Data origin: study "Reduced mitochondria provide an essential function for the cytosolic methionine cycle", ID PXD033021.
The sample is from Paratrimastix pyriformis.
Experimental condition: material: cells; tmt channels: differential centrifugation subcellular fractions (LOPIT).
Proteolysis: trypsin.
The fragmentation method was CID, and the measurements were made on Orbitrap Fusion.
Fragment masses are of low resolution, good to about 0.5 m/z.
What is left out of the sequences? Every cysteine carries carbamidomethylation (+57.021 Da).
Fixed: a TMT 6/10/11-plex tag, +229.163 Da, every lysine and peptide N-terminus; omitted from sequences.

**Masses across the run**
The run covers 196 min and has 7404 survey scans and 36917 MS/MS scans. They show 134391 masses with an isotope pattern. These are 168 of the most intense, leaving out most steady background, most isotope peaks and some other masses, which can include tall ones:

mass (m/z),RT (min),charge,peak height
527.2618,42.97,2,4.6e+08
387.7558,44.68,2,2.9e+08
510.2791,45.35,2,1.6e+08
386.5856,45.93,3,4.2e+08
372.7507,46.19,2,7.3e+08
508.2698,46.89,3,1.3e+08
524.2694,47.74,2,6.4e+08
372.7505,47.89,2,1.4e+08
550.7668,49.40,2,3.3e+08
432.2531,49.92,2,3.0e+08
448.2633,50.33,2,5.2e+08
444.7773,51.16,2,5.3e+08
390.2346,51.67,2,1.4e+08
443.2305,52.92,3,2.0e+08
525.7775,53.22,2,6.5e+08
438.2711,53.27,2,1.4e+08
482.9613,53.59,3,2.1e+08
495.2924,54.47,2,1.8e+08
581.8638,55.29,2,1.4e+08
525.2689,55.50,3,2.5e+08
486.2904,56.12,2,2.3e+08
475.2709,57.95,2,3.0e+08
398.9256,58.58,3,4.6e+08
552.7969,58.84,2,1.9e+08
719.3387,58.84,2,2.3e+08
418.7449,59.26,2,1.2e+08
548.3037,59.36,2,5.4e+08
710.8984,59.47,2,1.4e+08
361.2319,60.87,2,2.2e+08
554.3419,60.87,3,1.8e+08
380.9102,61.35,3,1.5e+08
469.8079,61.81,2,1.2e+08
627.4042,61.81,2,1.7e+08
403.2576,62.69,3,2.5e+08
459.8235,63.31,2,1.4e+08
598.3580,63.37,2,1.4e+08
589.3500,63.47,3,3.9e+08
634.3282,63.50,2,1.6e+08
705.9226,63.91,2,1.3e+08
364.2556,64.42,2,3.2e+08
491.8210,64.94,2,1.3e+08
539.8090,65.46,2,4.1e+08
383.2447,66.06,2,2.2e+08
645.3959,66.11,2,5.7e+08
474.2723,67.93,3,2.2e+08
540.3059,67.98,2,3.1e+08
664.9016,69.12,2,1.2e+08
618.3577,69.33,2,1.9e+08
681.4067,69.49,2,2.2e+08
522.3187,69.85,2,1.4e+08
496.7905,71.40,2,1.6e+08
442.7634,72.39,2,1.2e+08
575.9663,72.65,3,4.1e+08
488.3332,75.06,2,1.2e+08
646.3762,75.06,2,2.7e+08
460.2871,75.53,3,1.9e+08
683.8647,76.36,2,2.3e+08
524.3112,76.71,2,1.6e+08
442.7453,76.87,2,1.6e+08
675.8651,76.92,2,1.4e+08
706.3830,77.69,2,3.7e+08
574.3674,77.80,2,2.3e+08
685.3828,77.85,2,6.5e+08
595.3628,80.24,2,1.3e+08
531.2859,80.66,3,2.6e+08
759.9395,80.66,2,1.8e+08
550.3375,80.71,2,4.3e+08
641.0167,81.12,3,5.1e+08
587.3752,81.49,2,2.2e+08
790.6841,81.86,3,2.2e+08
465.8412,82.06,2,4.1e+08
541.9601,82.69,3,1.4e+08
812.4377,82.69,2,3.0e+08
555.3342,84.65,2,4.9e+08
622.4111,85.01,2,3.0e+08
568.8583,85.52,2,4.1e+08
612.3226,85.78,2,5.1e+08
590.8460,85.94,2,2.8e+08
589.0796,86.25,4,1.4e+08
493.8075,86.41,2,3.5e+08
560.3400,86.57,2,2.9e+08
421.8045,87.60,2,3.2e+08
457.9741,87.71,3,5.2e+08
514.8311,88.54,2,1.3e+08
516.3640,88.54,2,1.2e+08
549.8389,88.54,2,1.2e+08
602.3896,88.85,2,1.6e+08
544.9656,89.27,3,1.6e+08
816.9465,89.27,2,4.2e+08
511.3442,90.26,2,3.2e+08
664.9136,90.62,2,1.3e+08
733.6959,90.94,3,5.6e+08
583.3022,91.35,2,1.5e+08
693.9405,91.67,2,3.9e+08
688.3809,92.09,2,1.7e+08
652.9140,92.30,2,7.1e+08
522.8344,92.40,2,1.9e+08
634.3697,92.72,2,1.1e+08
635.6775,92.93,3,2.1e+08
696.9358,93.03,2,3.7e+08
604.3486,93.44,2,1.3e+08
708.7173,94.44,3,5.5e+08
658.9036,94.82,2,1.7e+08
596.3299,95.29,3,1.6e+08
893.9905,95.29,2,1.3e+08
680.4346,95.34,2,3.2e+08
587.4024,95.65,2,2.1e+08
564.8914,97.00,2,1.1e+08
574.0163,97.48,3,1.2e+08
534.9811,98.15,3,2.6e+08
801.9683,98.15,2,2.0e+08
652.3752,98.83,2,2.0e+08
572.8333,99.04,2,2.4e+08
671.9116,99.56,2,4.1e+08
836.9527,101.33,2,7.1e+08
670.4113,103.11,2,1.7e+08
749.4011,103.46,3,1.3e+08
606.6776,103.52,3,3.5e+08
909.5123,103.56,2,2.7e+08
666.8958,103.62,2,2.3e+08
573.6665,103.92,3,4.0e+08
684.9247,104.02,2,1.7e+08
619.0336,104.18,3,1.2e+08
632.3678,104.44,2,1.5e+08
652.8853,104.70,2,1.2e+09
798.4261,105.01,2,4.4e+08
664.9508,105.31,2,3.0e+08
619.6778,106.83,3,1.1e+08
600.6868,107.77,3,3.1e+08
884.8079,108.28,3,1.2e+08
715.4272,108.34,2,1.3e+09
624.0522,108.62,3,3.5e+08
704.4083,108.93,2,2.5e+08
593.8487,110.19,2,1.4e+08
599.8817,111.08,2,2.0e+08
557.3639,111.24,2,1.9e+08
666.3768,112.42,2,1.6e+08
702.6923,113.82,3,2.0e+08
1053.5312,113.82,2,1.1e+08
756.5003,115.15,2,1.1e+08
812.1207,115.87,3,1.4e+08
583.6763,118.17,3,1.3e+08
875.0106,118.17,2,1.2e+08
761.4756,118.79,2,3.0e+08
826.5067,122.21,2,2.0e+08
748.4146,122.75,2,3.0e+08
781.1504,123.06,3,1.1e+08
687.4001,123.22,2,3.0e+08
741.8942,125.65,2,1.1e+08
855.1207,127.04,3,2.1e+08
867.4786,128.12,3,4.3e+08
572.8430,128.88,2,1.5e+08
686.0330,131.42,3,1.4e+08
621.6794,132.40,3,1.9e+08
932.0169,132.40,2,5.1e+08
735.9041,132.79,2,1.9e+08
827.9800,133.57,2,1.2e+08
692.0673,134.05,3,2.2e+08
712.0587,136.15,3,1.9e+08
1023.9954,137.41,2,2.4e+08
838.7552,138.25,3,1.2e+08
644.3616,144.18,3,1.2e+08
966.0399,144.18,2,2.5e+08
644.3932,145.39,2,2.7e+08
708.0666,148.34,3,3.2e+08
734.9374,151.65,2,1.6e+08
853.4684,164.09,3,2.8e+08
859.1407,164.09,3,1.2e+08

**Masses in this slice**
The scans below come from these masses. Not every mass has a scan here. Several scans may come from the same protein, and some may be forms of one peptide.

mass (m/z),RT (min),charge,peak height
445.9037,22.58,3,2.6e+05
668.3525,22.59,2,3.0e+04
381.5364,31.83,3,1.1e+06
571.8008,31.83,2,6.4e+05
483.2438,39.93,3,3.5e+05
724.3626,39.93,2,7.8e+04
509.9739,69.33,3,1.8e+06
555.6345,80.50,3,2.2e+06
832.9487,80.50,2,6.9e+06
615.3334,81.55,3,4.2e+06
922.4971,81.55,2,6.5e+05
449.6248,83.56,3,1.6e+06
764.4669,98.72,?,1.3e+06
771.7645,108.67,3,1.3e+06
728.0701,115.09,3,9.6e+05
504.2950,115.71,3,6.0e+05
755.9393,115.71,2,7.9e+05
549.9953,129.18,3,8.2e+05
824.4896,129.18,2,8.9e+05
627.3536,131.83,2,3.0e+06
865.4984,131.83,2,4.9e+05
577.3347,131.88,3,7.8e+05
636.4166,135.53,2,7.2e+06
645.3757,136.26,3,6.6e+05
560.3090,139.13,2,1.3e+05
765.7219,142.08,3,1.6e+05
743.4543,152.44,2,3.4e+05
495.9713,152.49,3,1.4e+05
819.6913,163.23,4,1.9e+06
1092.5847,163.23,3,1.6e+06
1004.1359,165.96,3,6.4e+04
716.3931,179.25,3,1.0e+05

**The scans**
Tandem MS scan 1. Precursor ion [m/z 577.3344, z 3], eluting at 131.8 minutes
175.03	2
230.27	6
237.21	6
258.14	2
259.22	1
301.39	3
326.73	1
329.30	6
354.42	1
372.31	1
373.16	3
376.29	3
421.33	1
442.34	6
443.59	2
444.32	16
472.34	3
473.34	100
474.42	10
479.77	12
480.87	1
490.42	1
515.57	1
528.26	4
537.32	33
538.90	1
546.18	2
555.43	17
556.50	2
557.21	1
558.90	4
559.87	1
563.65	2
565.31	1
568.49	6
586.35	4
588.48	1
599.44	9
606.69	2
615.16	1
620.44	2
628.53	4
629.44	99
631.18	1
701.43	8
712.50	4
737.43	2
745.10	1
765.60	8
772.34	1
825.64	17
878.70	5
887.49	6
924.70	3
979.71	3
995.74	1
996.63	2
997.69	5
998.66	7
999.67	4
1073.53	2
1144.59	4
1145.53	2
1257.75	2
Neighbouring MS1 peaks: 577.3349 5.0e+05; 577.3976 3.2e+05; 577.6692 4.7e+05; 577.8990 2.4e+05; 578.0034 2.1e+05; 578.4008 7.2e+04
Match: SVGDLWADALPK
Match probability: 99%
Alternatives: -
Assignments:
  329.30 y4++
  376.29 y1
  444.32 b6++
  473.34 y2 or b3
  479.77 b7++
  528.26 b8-H2O++
  537.32 b8++
  568.49 y3-H2O
  586.35 y3
  629.44 y9++ or b10++
  701.43 b5
  825.64 y6-H2O
  887.49 b6
  1144.59 b9
  1145.53 b9 isotope

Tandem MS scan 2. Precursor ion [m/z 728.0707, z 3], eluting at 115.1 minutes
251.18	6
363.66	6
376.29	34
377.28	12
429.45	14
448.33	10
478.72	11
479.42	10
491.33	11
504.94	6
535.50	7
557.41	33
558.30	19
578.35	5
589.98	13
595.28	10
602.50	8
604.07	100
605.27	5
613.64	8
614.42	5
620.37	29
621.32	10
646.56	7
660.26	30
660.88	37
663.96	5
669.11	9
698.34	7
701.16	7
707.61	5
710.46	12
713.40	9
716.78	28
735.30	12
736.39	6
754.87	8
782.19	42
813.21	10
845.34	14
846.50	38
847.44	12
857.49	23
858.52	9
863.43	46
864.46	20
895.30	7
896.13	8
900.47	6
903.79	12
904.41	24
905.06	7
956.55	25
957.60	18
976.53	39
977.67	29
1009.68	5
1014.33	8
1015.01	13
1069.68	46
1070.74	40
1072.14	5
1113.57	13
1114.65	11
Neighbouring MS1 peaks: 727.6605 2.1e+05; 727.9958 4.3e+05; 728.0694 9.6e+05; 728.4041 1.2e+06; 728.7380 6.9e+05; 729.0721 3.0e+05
Match: TNLPAMVLHLQDEDK
Match probability: 99%
Alternatives: -
Assignments:
  376.29 y1
  377.28 y1 isotope
  429.45 b6++
  478.72 b7++
  491.33 y2
  535.50 b8++
  557.41 y7++
  604.07 b9++
  620.37 y3
  621.32 y3 isotope
  660.88 b10++
  735.30 y4
  736.39 y4 isotope
  782.19 b12++
  813.21 y12++
  845.34 y5-H2O
  846.50 b13++
  857.49 b6
  858.52 b6 isotope
  863.43 y5
  864.46 y5 isotope
  904.41 b14++
  956.55 b7
  957.60 b7 isotope
  976.53 y6
  977.67 y6 isotope
  1069.68 b8
  1113.57 y7
  1114.65 y7 isotope

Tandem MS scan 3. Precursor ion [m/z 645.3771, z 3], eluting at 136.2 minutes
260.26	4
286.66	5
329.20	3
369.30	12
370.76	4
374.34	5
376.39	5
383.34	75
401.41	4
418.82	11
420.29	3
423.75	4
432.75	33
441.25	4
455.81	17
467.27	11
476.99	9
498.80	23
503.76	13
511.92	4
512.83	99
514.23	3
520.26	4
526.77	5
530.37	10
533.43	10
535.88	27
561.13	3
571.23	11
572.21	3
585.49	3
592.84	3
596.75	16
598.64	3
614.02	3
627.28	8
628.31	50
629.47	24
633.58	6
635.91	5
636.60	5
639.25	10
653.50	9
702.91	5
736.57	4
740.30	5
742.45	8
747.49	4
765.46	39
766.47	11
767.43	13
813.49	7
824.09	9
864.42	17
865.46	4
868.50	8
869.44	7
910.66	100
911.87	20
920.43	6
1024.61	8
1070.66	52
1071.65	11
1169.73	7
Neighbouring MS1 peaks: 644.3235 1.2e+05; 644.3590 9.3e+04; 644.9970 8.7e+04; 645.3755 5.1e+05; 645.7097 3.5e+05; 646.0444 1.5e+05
Match: IGIDHVCPALVELLR
Match probability: 99%
Alternatives: -
Assignments:
  383.34 y3-H2O or b5++
  401.41 y3
  432.75 b6++
  455.81 y8++
  503.76 b7-H2O++
  512.83 b7++
  530.37 y4
  535.88 y9++
  585.49 y10++
  596.75 b9++
  628.31 b4
  629.47 y5
  653.50 b10++
  742.45 y6
  747.49 b5-H2O
  765.46 b5
  766.47 b5 isotope
  767.43 b12++
  813.49 y7
  824.09 b13++
  864.42 b6
  865.46 b6 isotope
  910.66 y8
  1024.61 b7
  1070.66 y9
  1071.65 y9 isotope
  1169.73 y10

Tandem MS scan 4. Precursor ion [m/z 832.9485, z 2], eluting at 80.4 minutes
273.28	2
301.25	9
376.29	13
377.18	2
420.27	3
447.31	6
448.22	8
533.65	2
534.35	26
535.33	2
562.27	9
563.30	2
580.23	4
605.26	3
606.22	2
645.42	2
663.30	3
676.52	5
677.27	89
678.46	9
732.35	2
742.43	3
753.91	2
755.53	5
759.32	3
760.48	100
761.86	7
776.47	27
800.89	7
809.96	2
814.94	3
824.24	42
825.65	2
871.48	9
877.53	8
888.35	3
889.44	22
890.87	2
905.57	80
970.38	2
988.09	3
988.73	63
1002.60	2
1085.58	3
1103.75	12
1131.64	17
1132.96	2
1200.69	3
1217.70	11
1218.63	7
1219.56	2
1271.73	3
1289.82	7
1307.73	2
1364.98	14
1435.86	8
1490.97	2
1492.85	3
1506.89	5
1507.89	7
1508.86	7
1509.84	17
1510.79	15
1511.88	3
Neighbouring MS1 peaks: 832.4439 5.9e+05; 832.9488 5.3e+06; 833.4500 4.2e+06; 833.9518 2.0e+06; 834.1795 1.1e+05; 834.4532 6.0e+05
Match: AFNDVEPESAK
Match probability: 99%
Alternatives: -
Assignments:
  273.28 a1
  301.25 b1
  376.29 y1
  377.18 y1 isotope
  420.27 a2
  447.31 y2
  448.22 b2
  534.35 y3 or a3
  562.27 b3
  563.30 b3 isotope
  645.42 y4-H2O
  663.30 y4
  677.27 b4
  678.46 b4 isotope
  742.43 y5-H2O
  759.32 b5-NH3
  760.48 y5
  776.47 b5
  824.24 precursor-H2O++
  871.48 y6-H2O
  877.53 a6
  888.35 b6-NH3
  889.44 y6
  905.57 b6
  988.73 y7
  1002.60 b7
  1085.58 y8-H2O
  1103.75 y8
  1131.64 b8
  1217.70 y9
  1271.73 b10-H2O
  1289.82 b10
  1364.98 y10

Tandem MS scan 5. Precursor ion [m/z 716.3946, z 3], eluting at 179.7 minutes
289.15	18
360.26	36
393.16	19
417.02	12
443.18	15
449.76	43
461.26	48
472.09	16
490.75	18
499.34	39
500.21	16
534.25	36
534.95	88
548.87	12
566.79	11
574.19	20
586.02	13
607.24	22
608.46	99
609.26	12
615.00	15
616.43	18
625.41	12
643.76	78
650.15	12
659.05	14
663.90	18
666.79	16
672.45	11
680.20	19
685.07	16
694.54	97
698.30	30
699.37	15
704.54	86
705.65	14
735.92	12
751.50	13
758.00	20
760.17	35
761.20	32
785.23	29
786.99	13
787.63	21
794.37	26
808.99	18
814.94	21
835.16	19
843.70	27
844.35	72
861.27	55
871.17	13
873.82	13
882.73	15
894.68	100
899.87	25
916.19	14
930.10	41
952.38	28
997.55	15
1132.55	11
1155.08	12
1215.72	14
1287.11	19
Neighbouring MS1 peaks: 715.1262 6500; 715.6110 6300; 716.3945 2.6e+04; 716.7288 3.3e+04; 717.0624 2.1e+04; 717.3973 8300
Match: GDLAAQLVAFATGELTANR
Match probability: 99%
Alternatives: -
Assignments:
  289.15 y2
  360.26 y3
  443.18 y4-H2O
  449.76 b7++
  461.26 y4
  499.34 b8++
  534.95 b9++
  574.19 y5
  586.02 b4
  608.46 b10++
  625.41 y12++
  643.76 b11++
  694.54 b12++
  760.17 y7
  785.23 b6
  787.63 b14++
  844.35 b15++
  861.27 y8
  873.82 y17++
  894.68 b16++
  930.10 b17++
  997.55 b8
  1215.72 b10

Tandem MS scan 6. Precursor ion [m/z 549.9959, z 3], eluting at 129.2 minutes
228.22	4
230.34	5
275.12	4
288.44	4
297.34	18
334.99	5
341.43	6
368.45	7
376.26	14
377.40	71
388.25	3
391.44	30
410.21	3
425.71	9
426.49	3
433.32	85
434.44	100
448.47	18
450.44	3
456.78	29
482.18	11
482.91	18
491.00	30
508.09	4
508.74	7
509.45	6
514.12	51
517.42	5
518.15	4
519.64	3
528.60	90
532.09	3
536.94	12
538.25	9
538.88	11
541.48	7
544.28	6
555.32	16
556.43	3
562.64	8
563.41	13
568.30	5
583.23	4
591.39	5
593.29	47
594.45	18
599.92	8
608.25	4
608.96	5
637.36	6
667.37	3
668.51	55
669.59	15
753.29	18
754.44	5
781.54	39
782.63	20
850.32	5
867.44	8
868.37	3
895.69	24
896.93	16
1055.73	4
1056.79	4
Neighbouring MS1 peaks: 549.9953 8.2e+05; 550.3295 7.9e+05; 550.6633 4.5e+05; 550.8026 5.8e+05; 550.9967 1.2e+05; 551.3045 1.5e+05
Match: LLVLLNCCGK
Match probability: 99%
Alternatives: -
Assignments:
  297.34 y3++
  376.26 y1
  377.40 y4++
  391.44 b5++
  433.32 y2
  434.44 y5++
  448.47 b6++
  491.00 y6++
  528.60 b7++
  555.32 b3
  556.43 b3 isotope
  593.29 y3
  594.45 y3 isotope
  668.51 b4
  669.59 b4 isotope
  753.29 y4
  754.44 y4 isotope
  781.54 b5
  782.63 b5 isotope
  850.32 y5-NH3
  867.44 y5
  868.37 y5 isotope
  895.69 b6
  1055.73 b7

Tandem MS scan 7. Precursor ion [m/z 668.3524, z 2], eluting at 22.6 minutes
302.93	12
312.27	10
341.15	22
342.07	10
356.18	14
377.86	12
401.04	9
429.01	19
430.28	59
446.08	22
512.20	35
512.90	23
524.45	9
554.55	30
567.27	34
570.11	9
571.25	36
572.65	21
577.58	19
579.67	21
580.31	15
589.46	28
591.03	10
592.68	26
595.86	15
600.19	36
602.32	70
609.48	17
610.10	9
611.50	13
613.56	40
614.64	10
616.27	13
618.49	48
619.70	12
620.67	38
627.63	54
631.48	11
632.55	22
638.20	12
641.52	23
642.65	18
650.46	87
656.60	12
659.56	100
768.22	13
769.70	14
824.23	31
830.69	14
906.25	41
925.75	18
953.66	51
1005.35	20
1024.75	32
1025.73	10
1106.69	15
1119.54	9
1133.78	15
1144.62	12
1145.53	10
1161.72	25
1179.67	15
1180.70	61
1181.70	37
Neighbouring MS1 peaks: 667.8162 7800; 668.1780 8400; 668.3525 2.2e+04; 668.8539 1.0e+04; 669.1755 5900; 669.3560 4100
Match: TVHQEEAHR
Match probability: 99%
Alternatives: -
Assignments:
  312.27 y2
  430.28 b2
  512.20 y4
  567.27 b3
  641.52 y5
  659.56 precursor-H2O++
  824.23 b5
  906.25 y7
  953.66 b6
  1005.35 y8
  1024.75 b7
  1025.73 b7 isotope
  1144.62 b8-NH3
  1145.53 b8-NH3 isotope
  1161.72 b8

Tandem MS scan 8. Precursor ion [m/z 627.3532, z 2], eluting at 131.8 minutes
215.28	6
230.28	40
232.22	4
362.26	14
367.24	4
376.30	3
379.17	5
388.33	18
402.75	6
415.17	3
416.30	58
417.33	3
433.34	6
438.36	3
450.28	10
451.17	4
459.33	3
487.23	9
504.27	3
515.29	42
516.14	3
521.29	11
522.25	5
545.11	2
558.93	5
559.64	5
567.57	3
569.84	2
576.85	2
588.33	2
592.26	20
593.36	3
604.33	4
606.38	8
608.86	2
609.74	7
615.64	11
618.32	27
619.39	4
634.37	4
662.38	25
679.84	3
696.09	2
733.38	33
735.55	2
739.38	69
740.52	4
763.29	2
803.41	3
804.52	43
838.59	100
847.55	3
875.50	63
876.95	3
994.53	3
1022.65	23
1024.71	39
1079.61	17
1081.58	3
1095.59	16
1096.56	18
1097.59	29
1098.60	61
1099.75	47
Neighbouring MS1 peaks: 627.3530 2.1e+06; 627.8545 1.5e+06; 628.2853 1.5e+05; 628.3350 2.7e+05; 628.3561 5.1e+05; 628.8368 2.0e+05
Match: WVFAAAFGR
Match probability: 99%
Alternatives: -
Assignments:
  232.22 y2
  362.26 y3-NH3
  379.17 y3
  388.33 a1
  416.30 b1
  417.33 b1 isotope
  450.28 y4
  451.17 y4 isotope
  487.23 a2
  504.27 y5-NH3
  515.29 b2
  516.14 b2 isotope
  521.29 y5
  522.25 y5 isotope
  592.26 y6
  593.36 y6 isotope
  618.32 precursor-H2O++
  634.37 a3
  662.38 b3
  733.38 b4
  739.38 y7
  740.52 y7 isotope
  804.52 b5
  838.59 y8
  847.55 a6
  875.50 b6
  994.53 a7
  1022.65 b7
  1079.61 b8

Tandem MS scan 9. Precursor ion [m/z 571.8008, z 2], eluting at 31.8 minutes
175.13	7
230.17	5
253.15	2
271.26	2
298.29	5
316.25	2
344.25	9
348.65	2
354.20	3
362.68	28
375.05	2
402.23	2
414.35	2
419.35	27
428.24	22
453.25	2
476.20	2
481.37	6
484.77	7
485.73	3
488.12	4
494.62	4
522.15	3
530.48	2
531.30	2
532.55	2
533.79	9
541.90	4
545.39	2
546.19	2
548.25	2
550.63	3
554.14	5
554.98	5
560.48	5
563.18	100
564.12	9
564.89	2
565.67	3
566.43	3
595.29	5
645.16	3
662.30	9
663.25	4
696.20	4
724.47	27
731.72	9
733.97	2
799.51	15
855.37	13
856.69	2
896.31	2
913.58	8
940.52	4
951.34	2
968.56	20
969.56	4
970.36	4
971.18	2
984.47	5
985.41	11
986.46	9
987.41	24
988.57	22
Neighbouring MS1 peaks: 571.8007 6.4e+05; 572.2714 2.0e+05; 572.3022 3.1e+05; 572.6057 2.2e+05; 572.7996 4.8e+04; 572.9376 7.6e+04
Match: NHNEMLR
Match probability: 99%
Alternatives: -
Assignments:
  175.13 y1
  316.25 a1
  344.25 b1
  362.68 b4++
  419.35 y3
  428.24 b5++
  453.25 a2
  481.37 b2
  548.25 y4
  563.18 precursor-H2O++
  595.29 b3
  662.30 y5
  663.25 y5 isotope
  724.47 b4
  799.51 y6
  855.37 b5
  940.52 a6
  968.56 b6
  969.56 b6 isotope

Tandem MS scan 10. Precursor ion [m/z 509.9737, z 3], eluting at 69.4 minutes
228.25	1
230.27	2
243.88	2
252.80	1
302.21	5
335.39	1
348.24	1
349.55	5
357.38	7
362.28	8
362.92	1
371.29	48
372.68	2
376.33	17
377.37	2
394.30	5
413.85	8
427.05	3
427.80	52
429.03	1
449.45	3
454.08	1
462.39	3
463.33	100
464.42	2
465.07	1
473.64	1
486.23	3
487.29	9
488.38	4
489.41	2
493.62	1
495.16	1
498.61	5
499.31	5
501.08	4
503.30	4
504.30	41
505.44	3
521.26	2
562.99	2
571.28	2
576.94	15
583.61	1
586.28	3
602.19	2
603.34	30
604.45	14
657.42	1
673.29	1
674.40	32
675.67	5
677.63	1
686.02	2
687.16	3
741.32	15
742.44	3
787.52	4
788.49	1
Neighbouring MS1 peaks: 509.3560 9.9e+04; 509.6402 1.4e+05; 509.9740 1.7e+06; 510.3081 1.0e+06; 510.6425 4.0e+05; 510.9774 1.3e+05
Match: CITHLAVQK
Match probability: 99%
Alternatives: -
Assignments:
  302.21 y3++
  362.28 b4-H2O++ or a1
  371.29 b4++
  376.33 y1
  377.37 y1 isotope
  394.30 y5++
  427.80 b5++
  487.29 y2-NH3
  488.38 y2-NH3 isotope
  503.30 b2
  504.30 y2
  505.44 y2 isotope
  576.94 b8++
  603.34 y3
  604.45 y3 isotope
  674.40 y4
  741.32 b4
  742.44 b4 isotope
  787.52 y5
  788.49 y5 isotope

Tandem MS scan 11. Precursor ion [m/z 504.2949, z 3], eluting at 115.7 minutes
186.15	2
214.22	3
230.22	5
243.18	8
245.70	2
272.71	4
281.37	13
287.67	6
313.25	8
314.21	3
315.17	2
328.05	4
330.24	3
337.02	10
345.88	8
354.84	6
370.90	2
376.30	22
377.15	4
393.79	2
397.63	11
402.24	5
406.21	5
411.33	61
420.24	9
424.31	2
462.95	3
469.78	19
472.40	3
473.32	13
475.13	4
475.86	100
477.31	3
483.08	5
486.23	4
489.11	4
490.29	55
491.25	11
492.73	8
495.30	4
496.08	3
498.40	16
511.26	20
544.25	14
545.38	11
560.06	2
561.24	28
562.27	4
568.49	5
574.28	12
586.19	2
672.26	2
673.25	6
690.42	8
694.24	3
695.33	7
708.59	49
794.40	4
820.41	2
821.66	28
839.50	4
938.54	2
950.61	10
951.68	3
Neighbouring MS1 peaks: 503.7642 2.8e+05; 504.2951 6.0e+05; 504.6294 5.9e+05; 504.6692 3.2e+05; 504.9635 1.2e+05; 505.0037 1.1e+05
Match: MLAYLEANK
Match probability: 99%
Alternatives: -
Assignments:
  281.37 y3++
  354.84 b4++
  376.30 y1
  377.15 y1 isotope
  411.33 b5++
  473.32 y2-NH3
  475.86 b6++
  490.29 y2
  491.25 y2 isotope
  498.40 precursor-H2O+++
  511.26 b7++
  544.25 y3-NH3
  561.24 y3
  562.27 y3 isotope
  568.49 b8++
  690.42 y4
  708.59 b4
  821.66 b5
  950.61 b6
  951.68 b6 isotope

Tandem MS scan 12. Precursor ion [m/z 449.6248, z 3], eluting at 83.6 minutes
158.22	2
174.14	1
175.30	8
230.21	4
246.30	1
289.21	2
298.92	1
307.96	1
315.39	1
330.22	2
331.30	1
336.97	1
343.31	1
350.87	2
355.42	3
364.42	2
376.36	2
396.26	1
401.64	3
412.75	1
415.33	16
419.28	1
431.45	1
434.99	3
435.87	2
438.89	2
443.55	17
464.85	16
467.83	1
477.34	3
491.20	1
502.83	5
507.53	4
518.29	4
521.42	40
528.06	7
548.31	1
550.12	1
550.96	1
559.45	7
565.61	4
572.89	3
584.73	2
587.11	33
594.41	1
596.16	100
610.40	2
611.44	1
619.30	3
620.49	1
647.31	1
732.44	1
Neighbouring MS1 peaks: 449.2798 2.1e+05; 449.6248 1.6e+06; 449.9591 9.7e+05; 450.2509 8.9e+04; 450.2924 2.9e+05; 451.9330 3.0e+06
Match: LKEVLMR
Match probability: 90%
Alternatives: -
Assignments:
  175.30 y1
  350.87 b2++
  415.33 b3++
  443.55 precursor-H2O+++
  464.85 b4++
  502.83 y6++
  518.29 y4
  521.42 b5++
  587.11 b6++

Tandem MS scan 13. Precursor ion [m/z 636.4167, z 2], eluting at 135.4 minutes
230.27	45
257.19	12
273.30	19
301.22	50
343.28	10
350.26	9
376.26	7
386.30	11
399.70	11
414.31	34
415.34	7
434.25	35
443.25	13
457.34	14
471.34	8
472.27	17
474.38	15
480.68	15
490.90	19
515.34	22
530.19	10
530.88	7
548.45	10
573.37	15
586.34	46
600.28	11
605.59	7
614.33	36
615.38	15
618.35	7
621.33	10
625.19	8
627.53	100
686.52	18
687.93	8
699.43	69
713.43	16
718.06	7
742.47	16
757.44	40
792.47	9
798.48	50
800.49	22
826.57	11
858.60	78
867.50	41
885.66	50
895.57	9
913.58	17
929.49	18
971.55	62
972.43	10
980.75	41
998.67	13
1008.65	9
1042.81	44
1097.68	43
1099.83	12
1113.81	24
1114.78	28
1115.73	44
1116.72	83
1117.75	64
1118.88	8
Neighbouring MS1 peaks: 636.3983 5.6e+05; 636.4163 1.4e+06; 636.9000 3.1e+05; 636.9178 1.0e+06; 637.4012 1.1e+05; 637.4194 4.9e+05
Match: ALTALVSLVR
Match probability: 99%
Alternatives: -
Assignments:
  257.19 y2-NH3
  273.30 a1
  301.22 b1
  386.30 a2
  414.31 b2
  415.34 b2 isotope
  457.34 y4-NH3
  474.38 y4
  515.34 b3
  573.37 y5
  586.34 b4
  627.53 precursor-H2O++
  686.52 y6
  699.43 b5
  757.44 y7
  798.48 b6
  858.60 y8
  867.50 b7-H2O
  885.66 b7
  971.55 y9
  972.43 y9 isotope
  998.67 b8
  1097.68 b9

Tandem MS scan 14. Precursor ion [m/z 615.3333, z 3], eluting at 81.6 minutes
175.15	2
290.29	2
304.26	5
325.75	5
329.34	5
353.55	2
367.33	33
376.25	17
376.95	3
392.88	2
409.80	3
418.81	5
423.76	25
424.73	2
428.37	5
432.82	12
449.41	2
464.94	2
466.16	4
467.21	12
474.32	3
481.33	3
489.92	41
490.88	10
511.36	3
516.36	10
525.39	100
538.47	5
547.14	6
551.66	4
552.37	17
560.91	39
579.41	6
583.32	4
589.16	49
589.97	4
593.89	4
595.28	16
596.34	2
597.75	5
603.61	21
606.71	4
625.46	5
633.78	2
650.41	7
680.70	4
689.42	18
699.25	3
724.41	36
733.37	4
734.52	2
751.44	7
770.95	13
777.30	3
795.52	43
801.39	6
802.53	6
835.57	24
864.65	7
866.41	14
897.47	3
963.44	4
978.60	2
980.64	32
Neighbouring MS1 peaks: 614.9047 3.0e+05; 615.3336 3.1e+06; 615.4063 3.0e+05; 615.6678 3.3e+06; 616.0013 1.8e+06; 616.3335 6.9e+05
Match: HVLATLNAAEQYER
Match probability: 99%
Alternatives: -
Assignments:
  175.15 y1
  304.26 y2
  367.33 b1
  376.25 b5++
  432.82 b6++
  467.21 y3
  489.92 b7++
  516.36 b8-H2O++
  525.39 b8++
  560.91 b9++
  579.41 b3
  595.28 y4
  596.34 y4 isotope
  650.41 b4
  689.42 b11++
  724.41 y5
  751.44 b5
  770.95 b12++
  795.52 y6
  835.57 b13++
  864.65 b6
  866.41 y7
  978.60 b7
  980.64 y8

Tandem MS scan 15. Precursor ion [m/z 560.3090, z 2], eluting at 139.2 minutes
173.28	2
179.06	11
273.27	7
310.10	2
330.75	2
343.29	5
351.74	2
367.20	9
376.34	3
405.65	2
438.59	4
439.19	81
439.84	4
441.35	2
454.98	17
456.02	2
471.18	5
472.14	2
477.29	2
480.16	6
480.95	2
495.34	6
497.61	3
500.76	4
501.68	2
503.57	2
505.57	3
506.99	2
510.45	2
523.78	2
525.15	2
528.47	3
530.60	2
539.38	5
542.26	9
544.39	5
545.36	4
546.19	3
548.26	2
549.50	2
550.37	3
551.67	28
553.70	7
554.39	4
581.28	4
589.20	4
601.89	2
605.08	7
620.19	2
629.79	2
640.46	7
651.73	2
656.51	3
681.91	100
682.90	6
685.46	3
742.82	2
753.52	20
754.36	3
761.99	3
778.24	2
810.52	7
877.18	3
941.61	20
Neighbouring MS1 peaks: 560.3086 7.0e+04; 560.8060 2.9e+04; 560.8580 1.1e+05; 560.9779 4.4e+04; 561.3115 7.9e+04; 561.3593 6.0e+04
Match: LPVTIGMC
Match probability: 99%
Alternatives: -
Assignments:
  179.06 y1
  310.10 y2
  343.29 b1
  367.20 y3
  480.16 y4
  539.38 b3
  551.67 precursor-H2O++
  581.28 y5
  640.46 b4
  753.52 b5
  754.36 b5 isotope
  810.52 b6
  941.61 b7

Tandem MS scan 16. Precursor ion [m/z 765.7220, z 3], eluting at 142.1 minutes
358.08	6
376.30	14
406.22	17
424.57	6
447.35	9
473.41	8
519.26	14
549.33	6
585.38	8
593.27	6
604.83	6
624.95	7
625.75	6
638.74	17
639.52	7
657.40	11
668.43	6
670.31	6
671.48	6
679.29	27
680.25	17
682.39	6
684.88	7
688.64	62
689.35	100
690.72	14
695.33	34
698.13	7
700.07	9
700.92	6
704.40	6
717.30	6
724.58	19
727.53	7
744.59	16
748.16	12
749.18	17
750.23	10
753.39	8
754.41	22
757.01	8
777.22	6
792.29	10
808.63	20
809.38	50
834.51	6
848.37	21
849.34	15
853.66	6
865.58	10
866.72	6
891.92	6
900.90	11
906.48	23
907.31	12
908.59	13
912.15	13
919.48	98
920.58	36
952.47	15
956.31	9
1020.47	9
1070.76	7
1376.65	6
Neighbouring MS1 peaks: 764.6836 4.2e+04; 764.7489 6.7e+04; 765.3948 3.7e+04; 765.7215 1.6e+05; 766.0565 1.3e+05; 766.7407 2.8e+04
Match: FGDEAVAPM[Oxidation]LINICLCAR
Match probability: 99%
Alternatives: -
Assignments:
  406.22 y3
  519.26 y4
  549.33 b3
  638.74 b10++
  679.29 y5
  688.64 y11++
  695.33 b11++
  724.58 y12++
  792.29 y6
  809.38 y14++ or b13++
  848.37 b6
  906.48 y7
  907.31 y7 isotope
  919.48 b7
  920.58 b7 isotope
  1376.65 y11

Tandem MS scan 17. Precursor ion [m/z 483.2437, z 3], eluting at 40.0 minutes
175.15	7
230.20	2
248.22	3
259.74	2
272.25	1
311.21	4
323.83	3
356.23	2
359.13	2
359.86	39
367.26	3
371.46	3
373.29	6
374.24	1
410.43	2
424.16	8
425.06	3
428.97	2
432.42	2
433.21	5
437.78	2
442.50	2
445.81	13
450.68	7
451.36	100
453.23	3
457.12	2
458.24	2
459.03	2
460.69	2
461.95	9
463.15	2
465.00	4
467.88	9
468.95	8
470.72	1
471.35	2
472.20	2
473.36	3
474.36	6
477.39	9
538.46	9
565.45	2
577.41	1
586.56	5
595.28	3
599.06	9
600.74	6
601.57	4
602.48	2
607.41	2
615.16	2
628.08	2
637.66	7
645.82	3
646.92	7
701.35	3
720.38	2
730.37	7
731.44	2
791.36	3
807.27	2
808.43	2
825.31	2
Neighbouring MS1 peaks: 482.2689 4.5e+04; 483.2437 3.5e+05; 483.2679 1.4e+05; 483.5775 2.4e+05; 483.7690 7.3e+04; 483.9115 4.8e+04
Match: RCGDEDLPTR
Match probability: 90%
Alternatives: -
Assignments:
  175.15 y1
  359.86 b4++
  373.29 y3
  374.24 y3 isotope
  451.36 y8++
  477.39 precursor-H2O+++
  538.46 b7++
  701.35 b4-NH3
  730.37 y6
  731.44 y6 isotope

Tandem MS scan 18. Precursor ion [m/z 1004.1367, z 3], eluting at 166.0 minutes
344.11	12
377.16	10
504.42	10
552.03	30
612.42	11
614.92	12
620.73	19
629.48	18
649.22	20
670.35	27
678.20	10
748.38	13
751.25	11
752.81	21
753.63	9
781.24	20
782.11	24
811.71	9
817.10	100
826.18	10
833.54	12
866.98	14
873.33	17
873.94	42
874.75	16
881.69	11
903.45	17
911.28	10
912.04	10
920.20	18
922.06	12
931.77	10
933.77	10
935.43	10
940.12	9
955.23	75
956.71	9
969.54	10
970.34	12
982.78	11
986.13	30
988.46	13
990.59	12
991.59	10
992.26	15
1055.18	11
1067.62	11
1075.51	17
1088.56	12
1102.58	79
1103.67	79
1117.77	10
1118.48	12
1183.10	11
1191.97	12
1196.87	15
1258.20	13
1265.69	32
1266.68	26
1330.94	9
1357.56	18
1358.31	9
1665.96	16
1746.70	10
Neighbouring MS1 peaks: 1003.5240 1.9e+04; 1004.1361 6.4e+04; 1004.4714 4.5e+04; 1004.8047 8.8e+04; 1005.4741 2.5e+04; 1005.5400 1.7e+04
Match: NSFM[Oxidation]GEMDTVFGALYPAWVGSNESR
Match probability: 80%
Alternatives: NSFMGEM[Oxidation]DTVFGALYPAWVGSNESR 10%
Assignments (top candidate):
  344.11 b1
  552.03 y10++
  649.22 y6
  748.38 y7
  781.24 b12++
  817.10 b13++
  873.33 b14++
  911.28 b6
  955.23 b15++
  988.46 y9-NH3
  1102.58 y10
  1265.69 y11
  1266.68 y11 isotope
  1357.56 b10

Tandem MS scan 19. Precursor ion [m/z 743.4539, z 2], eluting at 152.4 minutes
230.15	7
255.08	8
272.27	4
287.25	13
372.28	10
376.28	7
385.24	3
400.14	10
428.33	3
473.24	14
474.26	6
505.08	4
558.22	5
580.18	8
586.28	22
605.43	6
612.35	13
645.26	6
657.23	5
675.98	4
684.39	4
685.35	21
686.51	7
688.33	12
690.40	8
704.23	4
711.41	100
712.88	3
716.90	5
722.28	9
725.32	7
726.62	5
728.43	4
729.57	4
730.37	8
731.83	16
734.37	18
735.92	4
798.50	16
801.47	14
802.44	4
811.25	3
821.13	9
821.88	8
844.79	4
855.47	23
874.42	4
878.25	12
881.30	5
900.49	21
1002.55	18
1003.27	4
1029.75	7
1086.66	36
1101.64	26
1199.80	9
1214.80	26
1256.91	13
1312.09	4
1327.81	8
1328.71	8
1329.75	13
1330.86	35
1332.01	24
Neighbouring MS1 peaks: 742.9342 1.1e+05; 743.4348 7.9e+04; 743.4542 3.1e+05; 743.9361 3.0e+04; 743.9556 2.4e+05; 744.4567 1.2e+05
Match: GIGEVLGFVLPR
Match probability: 99%
Alternatives: -
Assignments:
  255.08 y2-NH3
  272.27 y2
  287.25 b1
  372.28 a2
  385.24 y3
  400.14 b2
  558.22 a4
  586.28 b4
  685.35 b5
  686.51 b5 isotope
  688.33 y6
  734.37 precursor-H2O++
  798.50 b6
  801.47 y7
  802.44 y7 isotope
  855.47 b7
  900.49 y8
  1002.55 b8
  1086.66 y10
  1101.64 b9
  1199.80 y11
  1214.80 b10

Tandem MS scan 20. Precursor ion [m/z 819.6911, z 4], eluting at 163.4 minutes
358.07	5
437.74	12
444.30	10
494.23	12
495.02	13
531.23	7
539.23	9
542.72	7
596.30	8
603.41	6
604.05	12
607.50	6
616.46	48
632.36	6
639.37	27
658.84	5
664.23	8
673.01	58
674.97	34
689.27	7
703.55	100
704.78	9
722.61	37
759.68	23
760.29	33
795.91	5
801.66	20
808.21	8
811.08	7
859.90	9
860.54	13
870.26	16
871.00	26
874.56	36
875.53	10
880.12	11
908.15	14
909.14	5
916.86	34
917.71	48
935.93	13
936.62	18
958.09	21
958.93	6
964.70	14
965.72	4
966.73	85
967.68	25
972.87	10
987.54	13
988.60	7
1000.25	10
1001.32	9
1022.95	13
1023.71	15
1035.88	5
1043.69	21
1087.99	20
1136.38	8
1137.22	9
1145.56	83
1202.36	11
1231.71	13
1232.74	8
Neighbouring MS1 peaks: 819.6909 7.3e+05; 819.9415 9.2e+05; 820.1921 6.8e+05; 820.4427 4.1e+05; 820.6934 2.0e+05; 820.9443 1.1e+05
Match: TISTGGQIDEIVNSLLGAAEDKDESVR
Match probability: 99%
Alternatives: -
Assignments:
  444.30 b2
  531.23 b3
  604.05 y8++
  616.46 b10++
  632.36 b4
  673.01 b11++
  674.97 y10++
  689.27 b5
  703.55 y11++
  722.61 b12++
  760.29 y12++
  801.66 y20+++
  859.90 y14++
  874.56 b7
  875.53 b7 isotope
  908.15 y15-H2O++
  916.86 y15++
  935.93 b16++
  964.70 b17++
  966.73 y16++
  987.54 b8
  988.60 b8 isotope
  1000.25 b18++
  1022.95 y17++
  1035.88 b19++
  1087.99 y18++
  1145.56 y19++
  1231.71 b10
  1232.74 b10 isotope

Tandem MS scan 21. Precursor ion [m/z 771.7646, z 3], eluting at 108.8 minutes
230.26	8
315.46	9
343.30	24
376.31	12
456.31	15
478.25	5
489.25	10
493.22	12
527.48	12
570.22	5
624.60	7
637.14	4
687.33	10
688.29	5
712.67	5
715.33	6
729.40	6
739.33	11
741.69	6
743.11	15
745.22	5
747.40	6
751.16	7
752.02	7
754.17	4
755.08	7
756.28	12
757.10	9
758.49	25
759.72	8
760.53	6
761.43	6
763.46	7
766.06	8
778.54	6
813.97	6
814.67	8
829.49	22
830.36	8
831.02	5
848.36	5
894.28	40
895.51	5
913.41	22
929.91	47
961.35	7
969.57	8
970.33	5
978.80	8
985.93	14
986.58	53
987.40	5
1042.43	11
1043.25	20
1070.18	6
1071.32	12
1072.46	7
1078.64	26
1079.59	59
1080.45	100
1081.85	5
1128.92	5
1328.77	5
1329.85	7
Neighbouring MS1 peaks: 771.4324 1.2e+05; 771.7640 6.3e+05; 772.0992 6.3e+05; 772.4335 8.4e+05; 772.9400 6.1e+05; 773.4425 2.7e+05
Match: LLACAPWSAERPNELK
Match probability: 99%
Alternatives: -
Assignments:
  315.46 a1
  343.30 b1
  376.31 y1
  456.31 b2
  489.25 y2
  493.22 y6++
  527.48 b3
  637.14 y9++
  687.33 b4
  688.29 b4 isotope
  743.11 b11++
  758.49 b5
  766.06 precursor-H2O+++
  778.54 y11++
  813.97 y12++
  829.49 y5
  830.36 y5 isotope
  894.28 y13++
  913.41 b14++
  929.91 y14++
  969.57 b15++
  985.93 y15++ or y6
  1328.77 b10

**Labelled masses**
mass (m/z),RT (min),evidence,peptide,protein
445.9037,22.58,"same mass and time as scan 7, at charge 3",TVHQEEAHR,Uncharacterized protein (A0ABQ8UD57)
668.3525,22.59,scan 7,TVHQEEAHR,Uncharacterized protein (A0ABQ8UD57)
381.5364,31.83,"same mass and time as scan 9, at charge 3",NHNEMLR,Uncharacterized protein (A0ABQ8UD57)
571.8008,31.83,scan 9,NHNEMLR,Uncharacterized protein (A0ABQ8UD57)
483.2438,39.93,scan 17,RCGDEDLPTR,Uncharacterized protein (A0ABQ8UD57)
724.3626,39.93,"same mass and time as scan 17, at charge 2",RCGDEDLPTR,Uncharacterized protein (A0ABQ8UD57)
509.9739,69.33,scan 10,CITHLAVQK,Uncharacterized protein (A0ABQ8UD57)
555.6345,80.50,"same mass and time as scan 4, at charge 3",AFNDVEPESAK,Uncharacterized protein (A0ABQ8UD57)
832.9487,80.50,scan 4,AFNDVEPESAK,Uncharacterized protein (A0ABQ8UD57)
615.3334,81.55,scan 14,HVLATLNAAEQYER,Uncharacterized protein (A0ABQ8UD57)
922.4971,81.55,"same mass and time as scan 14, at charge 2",HVLATLNAAEQYER,Uncharacterized protein (A0ABQ8UD57)
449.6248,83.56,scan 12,LKEVLMR,Uncharacterized protein (A0ABQ8UD57)
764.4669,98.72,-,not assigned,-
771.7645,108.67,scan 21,LLACAPWSAERPNELK,Uncharacterized protein (A0ABQ8UD57)
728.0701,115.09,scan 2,TNLPAMVLHLQDEDK,Uncharacterized protein (A0ABQ8UD57)
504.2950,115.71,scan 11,MLAYLEANK,Uncharacterized protein (A0ABQ8UD57)
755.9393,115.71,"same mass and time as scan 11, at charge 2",MLAYLEANK,Uncharacterized protein (A0ABQ8UD57)
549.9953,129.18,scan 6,LLVLLNCCGK,Uncharacterized protein (A0ABQ8UD57)
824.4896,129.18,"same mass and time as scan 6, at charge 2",LLVLLNCCGK,Uncharacterized protein (A0ABQ8UD57)
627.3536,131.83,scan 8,WVFAAAFGR,Uncharacterized protein (A0ABQ8UD57)
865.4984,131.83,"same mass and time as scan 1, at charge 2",SVGDLWADALPK,Uncharacterized protein (A0ABQ8UD57)
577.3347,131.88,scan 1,SVGDLWADALPK,Uncharacterized protein (A0ABQ8UD57)
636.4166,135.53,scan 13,ALTALVSLVR,Uncharacterized protein (A0ABQ8UD57)
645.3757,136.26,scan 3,IGIDHVCPALVELLR,Uncharacterized protein (A0ABQ8UD57)
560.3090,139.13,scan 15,LPVTIGMC,Uncharacterized protein (A0ABQ8UD57)
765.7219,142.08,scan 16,FGDEAVAPM[Oxidation]LINICLCAR,Uncharacterized protein (A0ABQ8UD57)
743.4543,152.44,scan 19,GIGEVLGFVLPR,Uncharacterized protein (A0ABQ8UD57)
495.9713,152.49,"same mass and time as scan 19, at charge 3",GIGEVLGFVLPR,Uncharacterized protein (A0ABQ8UD57)
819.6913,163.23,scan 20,TISTGGQIDEIVNSLLGAAEDKDESVR,Uncharacterized protein (A0ABQ8UD57)
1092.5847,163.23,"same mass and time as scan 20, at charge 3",TISTGGQIDEIVNSLLGAAEDKDESVR,Uncharacterized protein (A0ABQ8UD57)
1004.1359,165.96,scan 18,NSFM[Oxidation]GEMDTVFGALYPAWVGSNESR (site uncertain),Uncharacterized protein (A0ABQ8UD57)
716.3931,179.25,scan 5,GDLAAQLVAFATGELTANR,Uncharacterized protein (A0ABQ8UD57)

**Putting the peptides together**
- Scans 1, 2, 3, 4, 5, 6, 7, 8, 9, 10, 11, 12, 13, 14, 15, 16, 17, 18, 19, 20 and 21: 21 peptides of Uncharacterized protein (PAPYR_7483, A0ABQ8UD57). These scans cover residues 9-35, 92-110, 172-178, 193-201, 221-245, 288-295, 322-344, 539-547, 577-586, 611-631, 718-726, 1071-1080, 1105-1125, 1231-1241, 1374-1387, 1698-1715, 1754-1768 and 1867-1881 of its 1901 residues.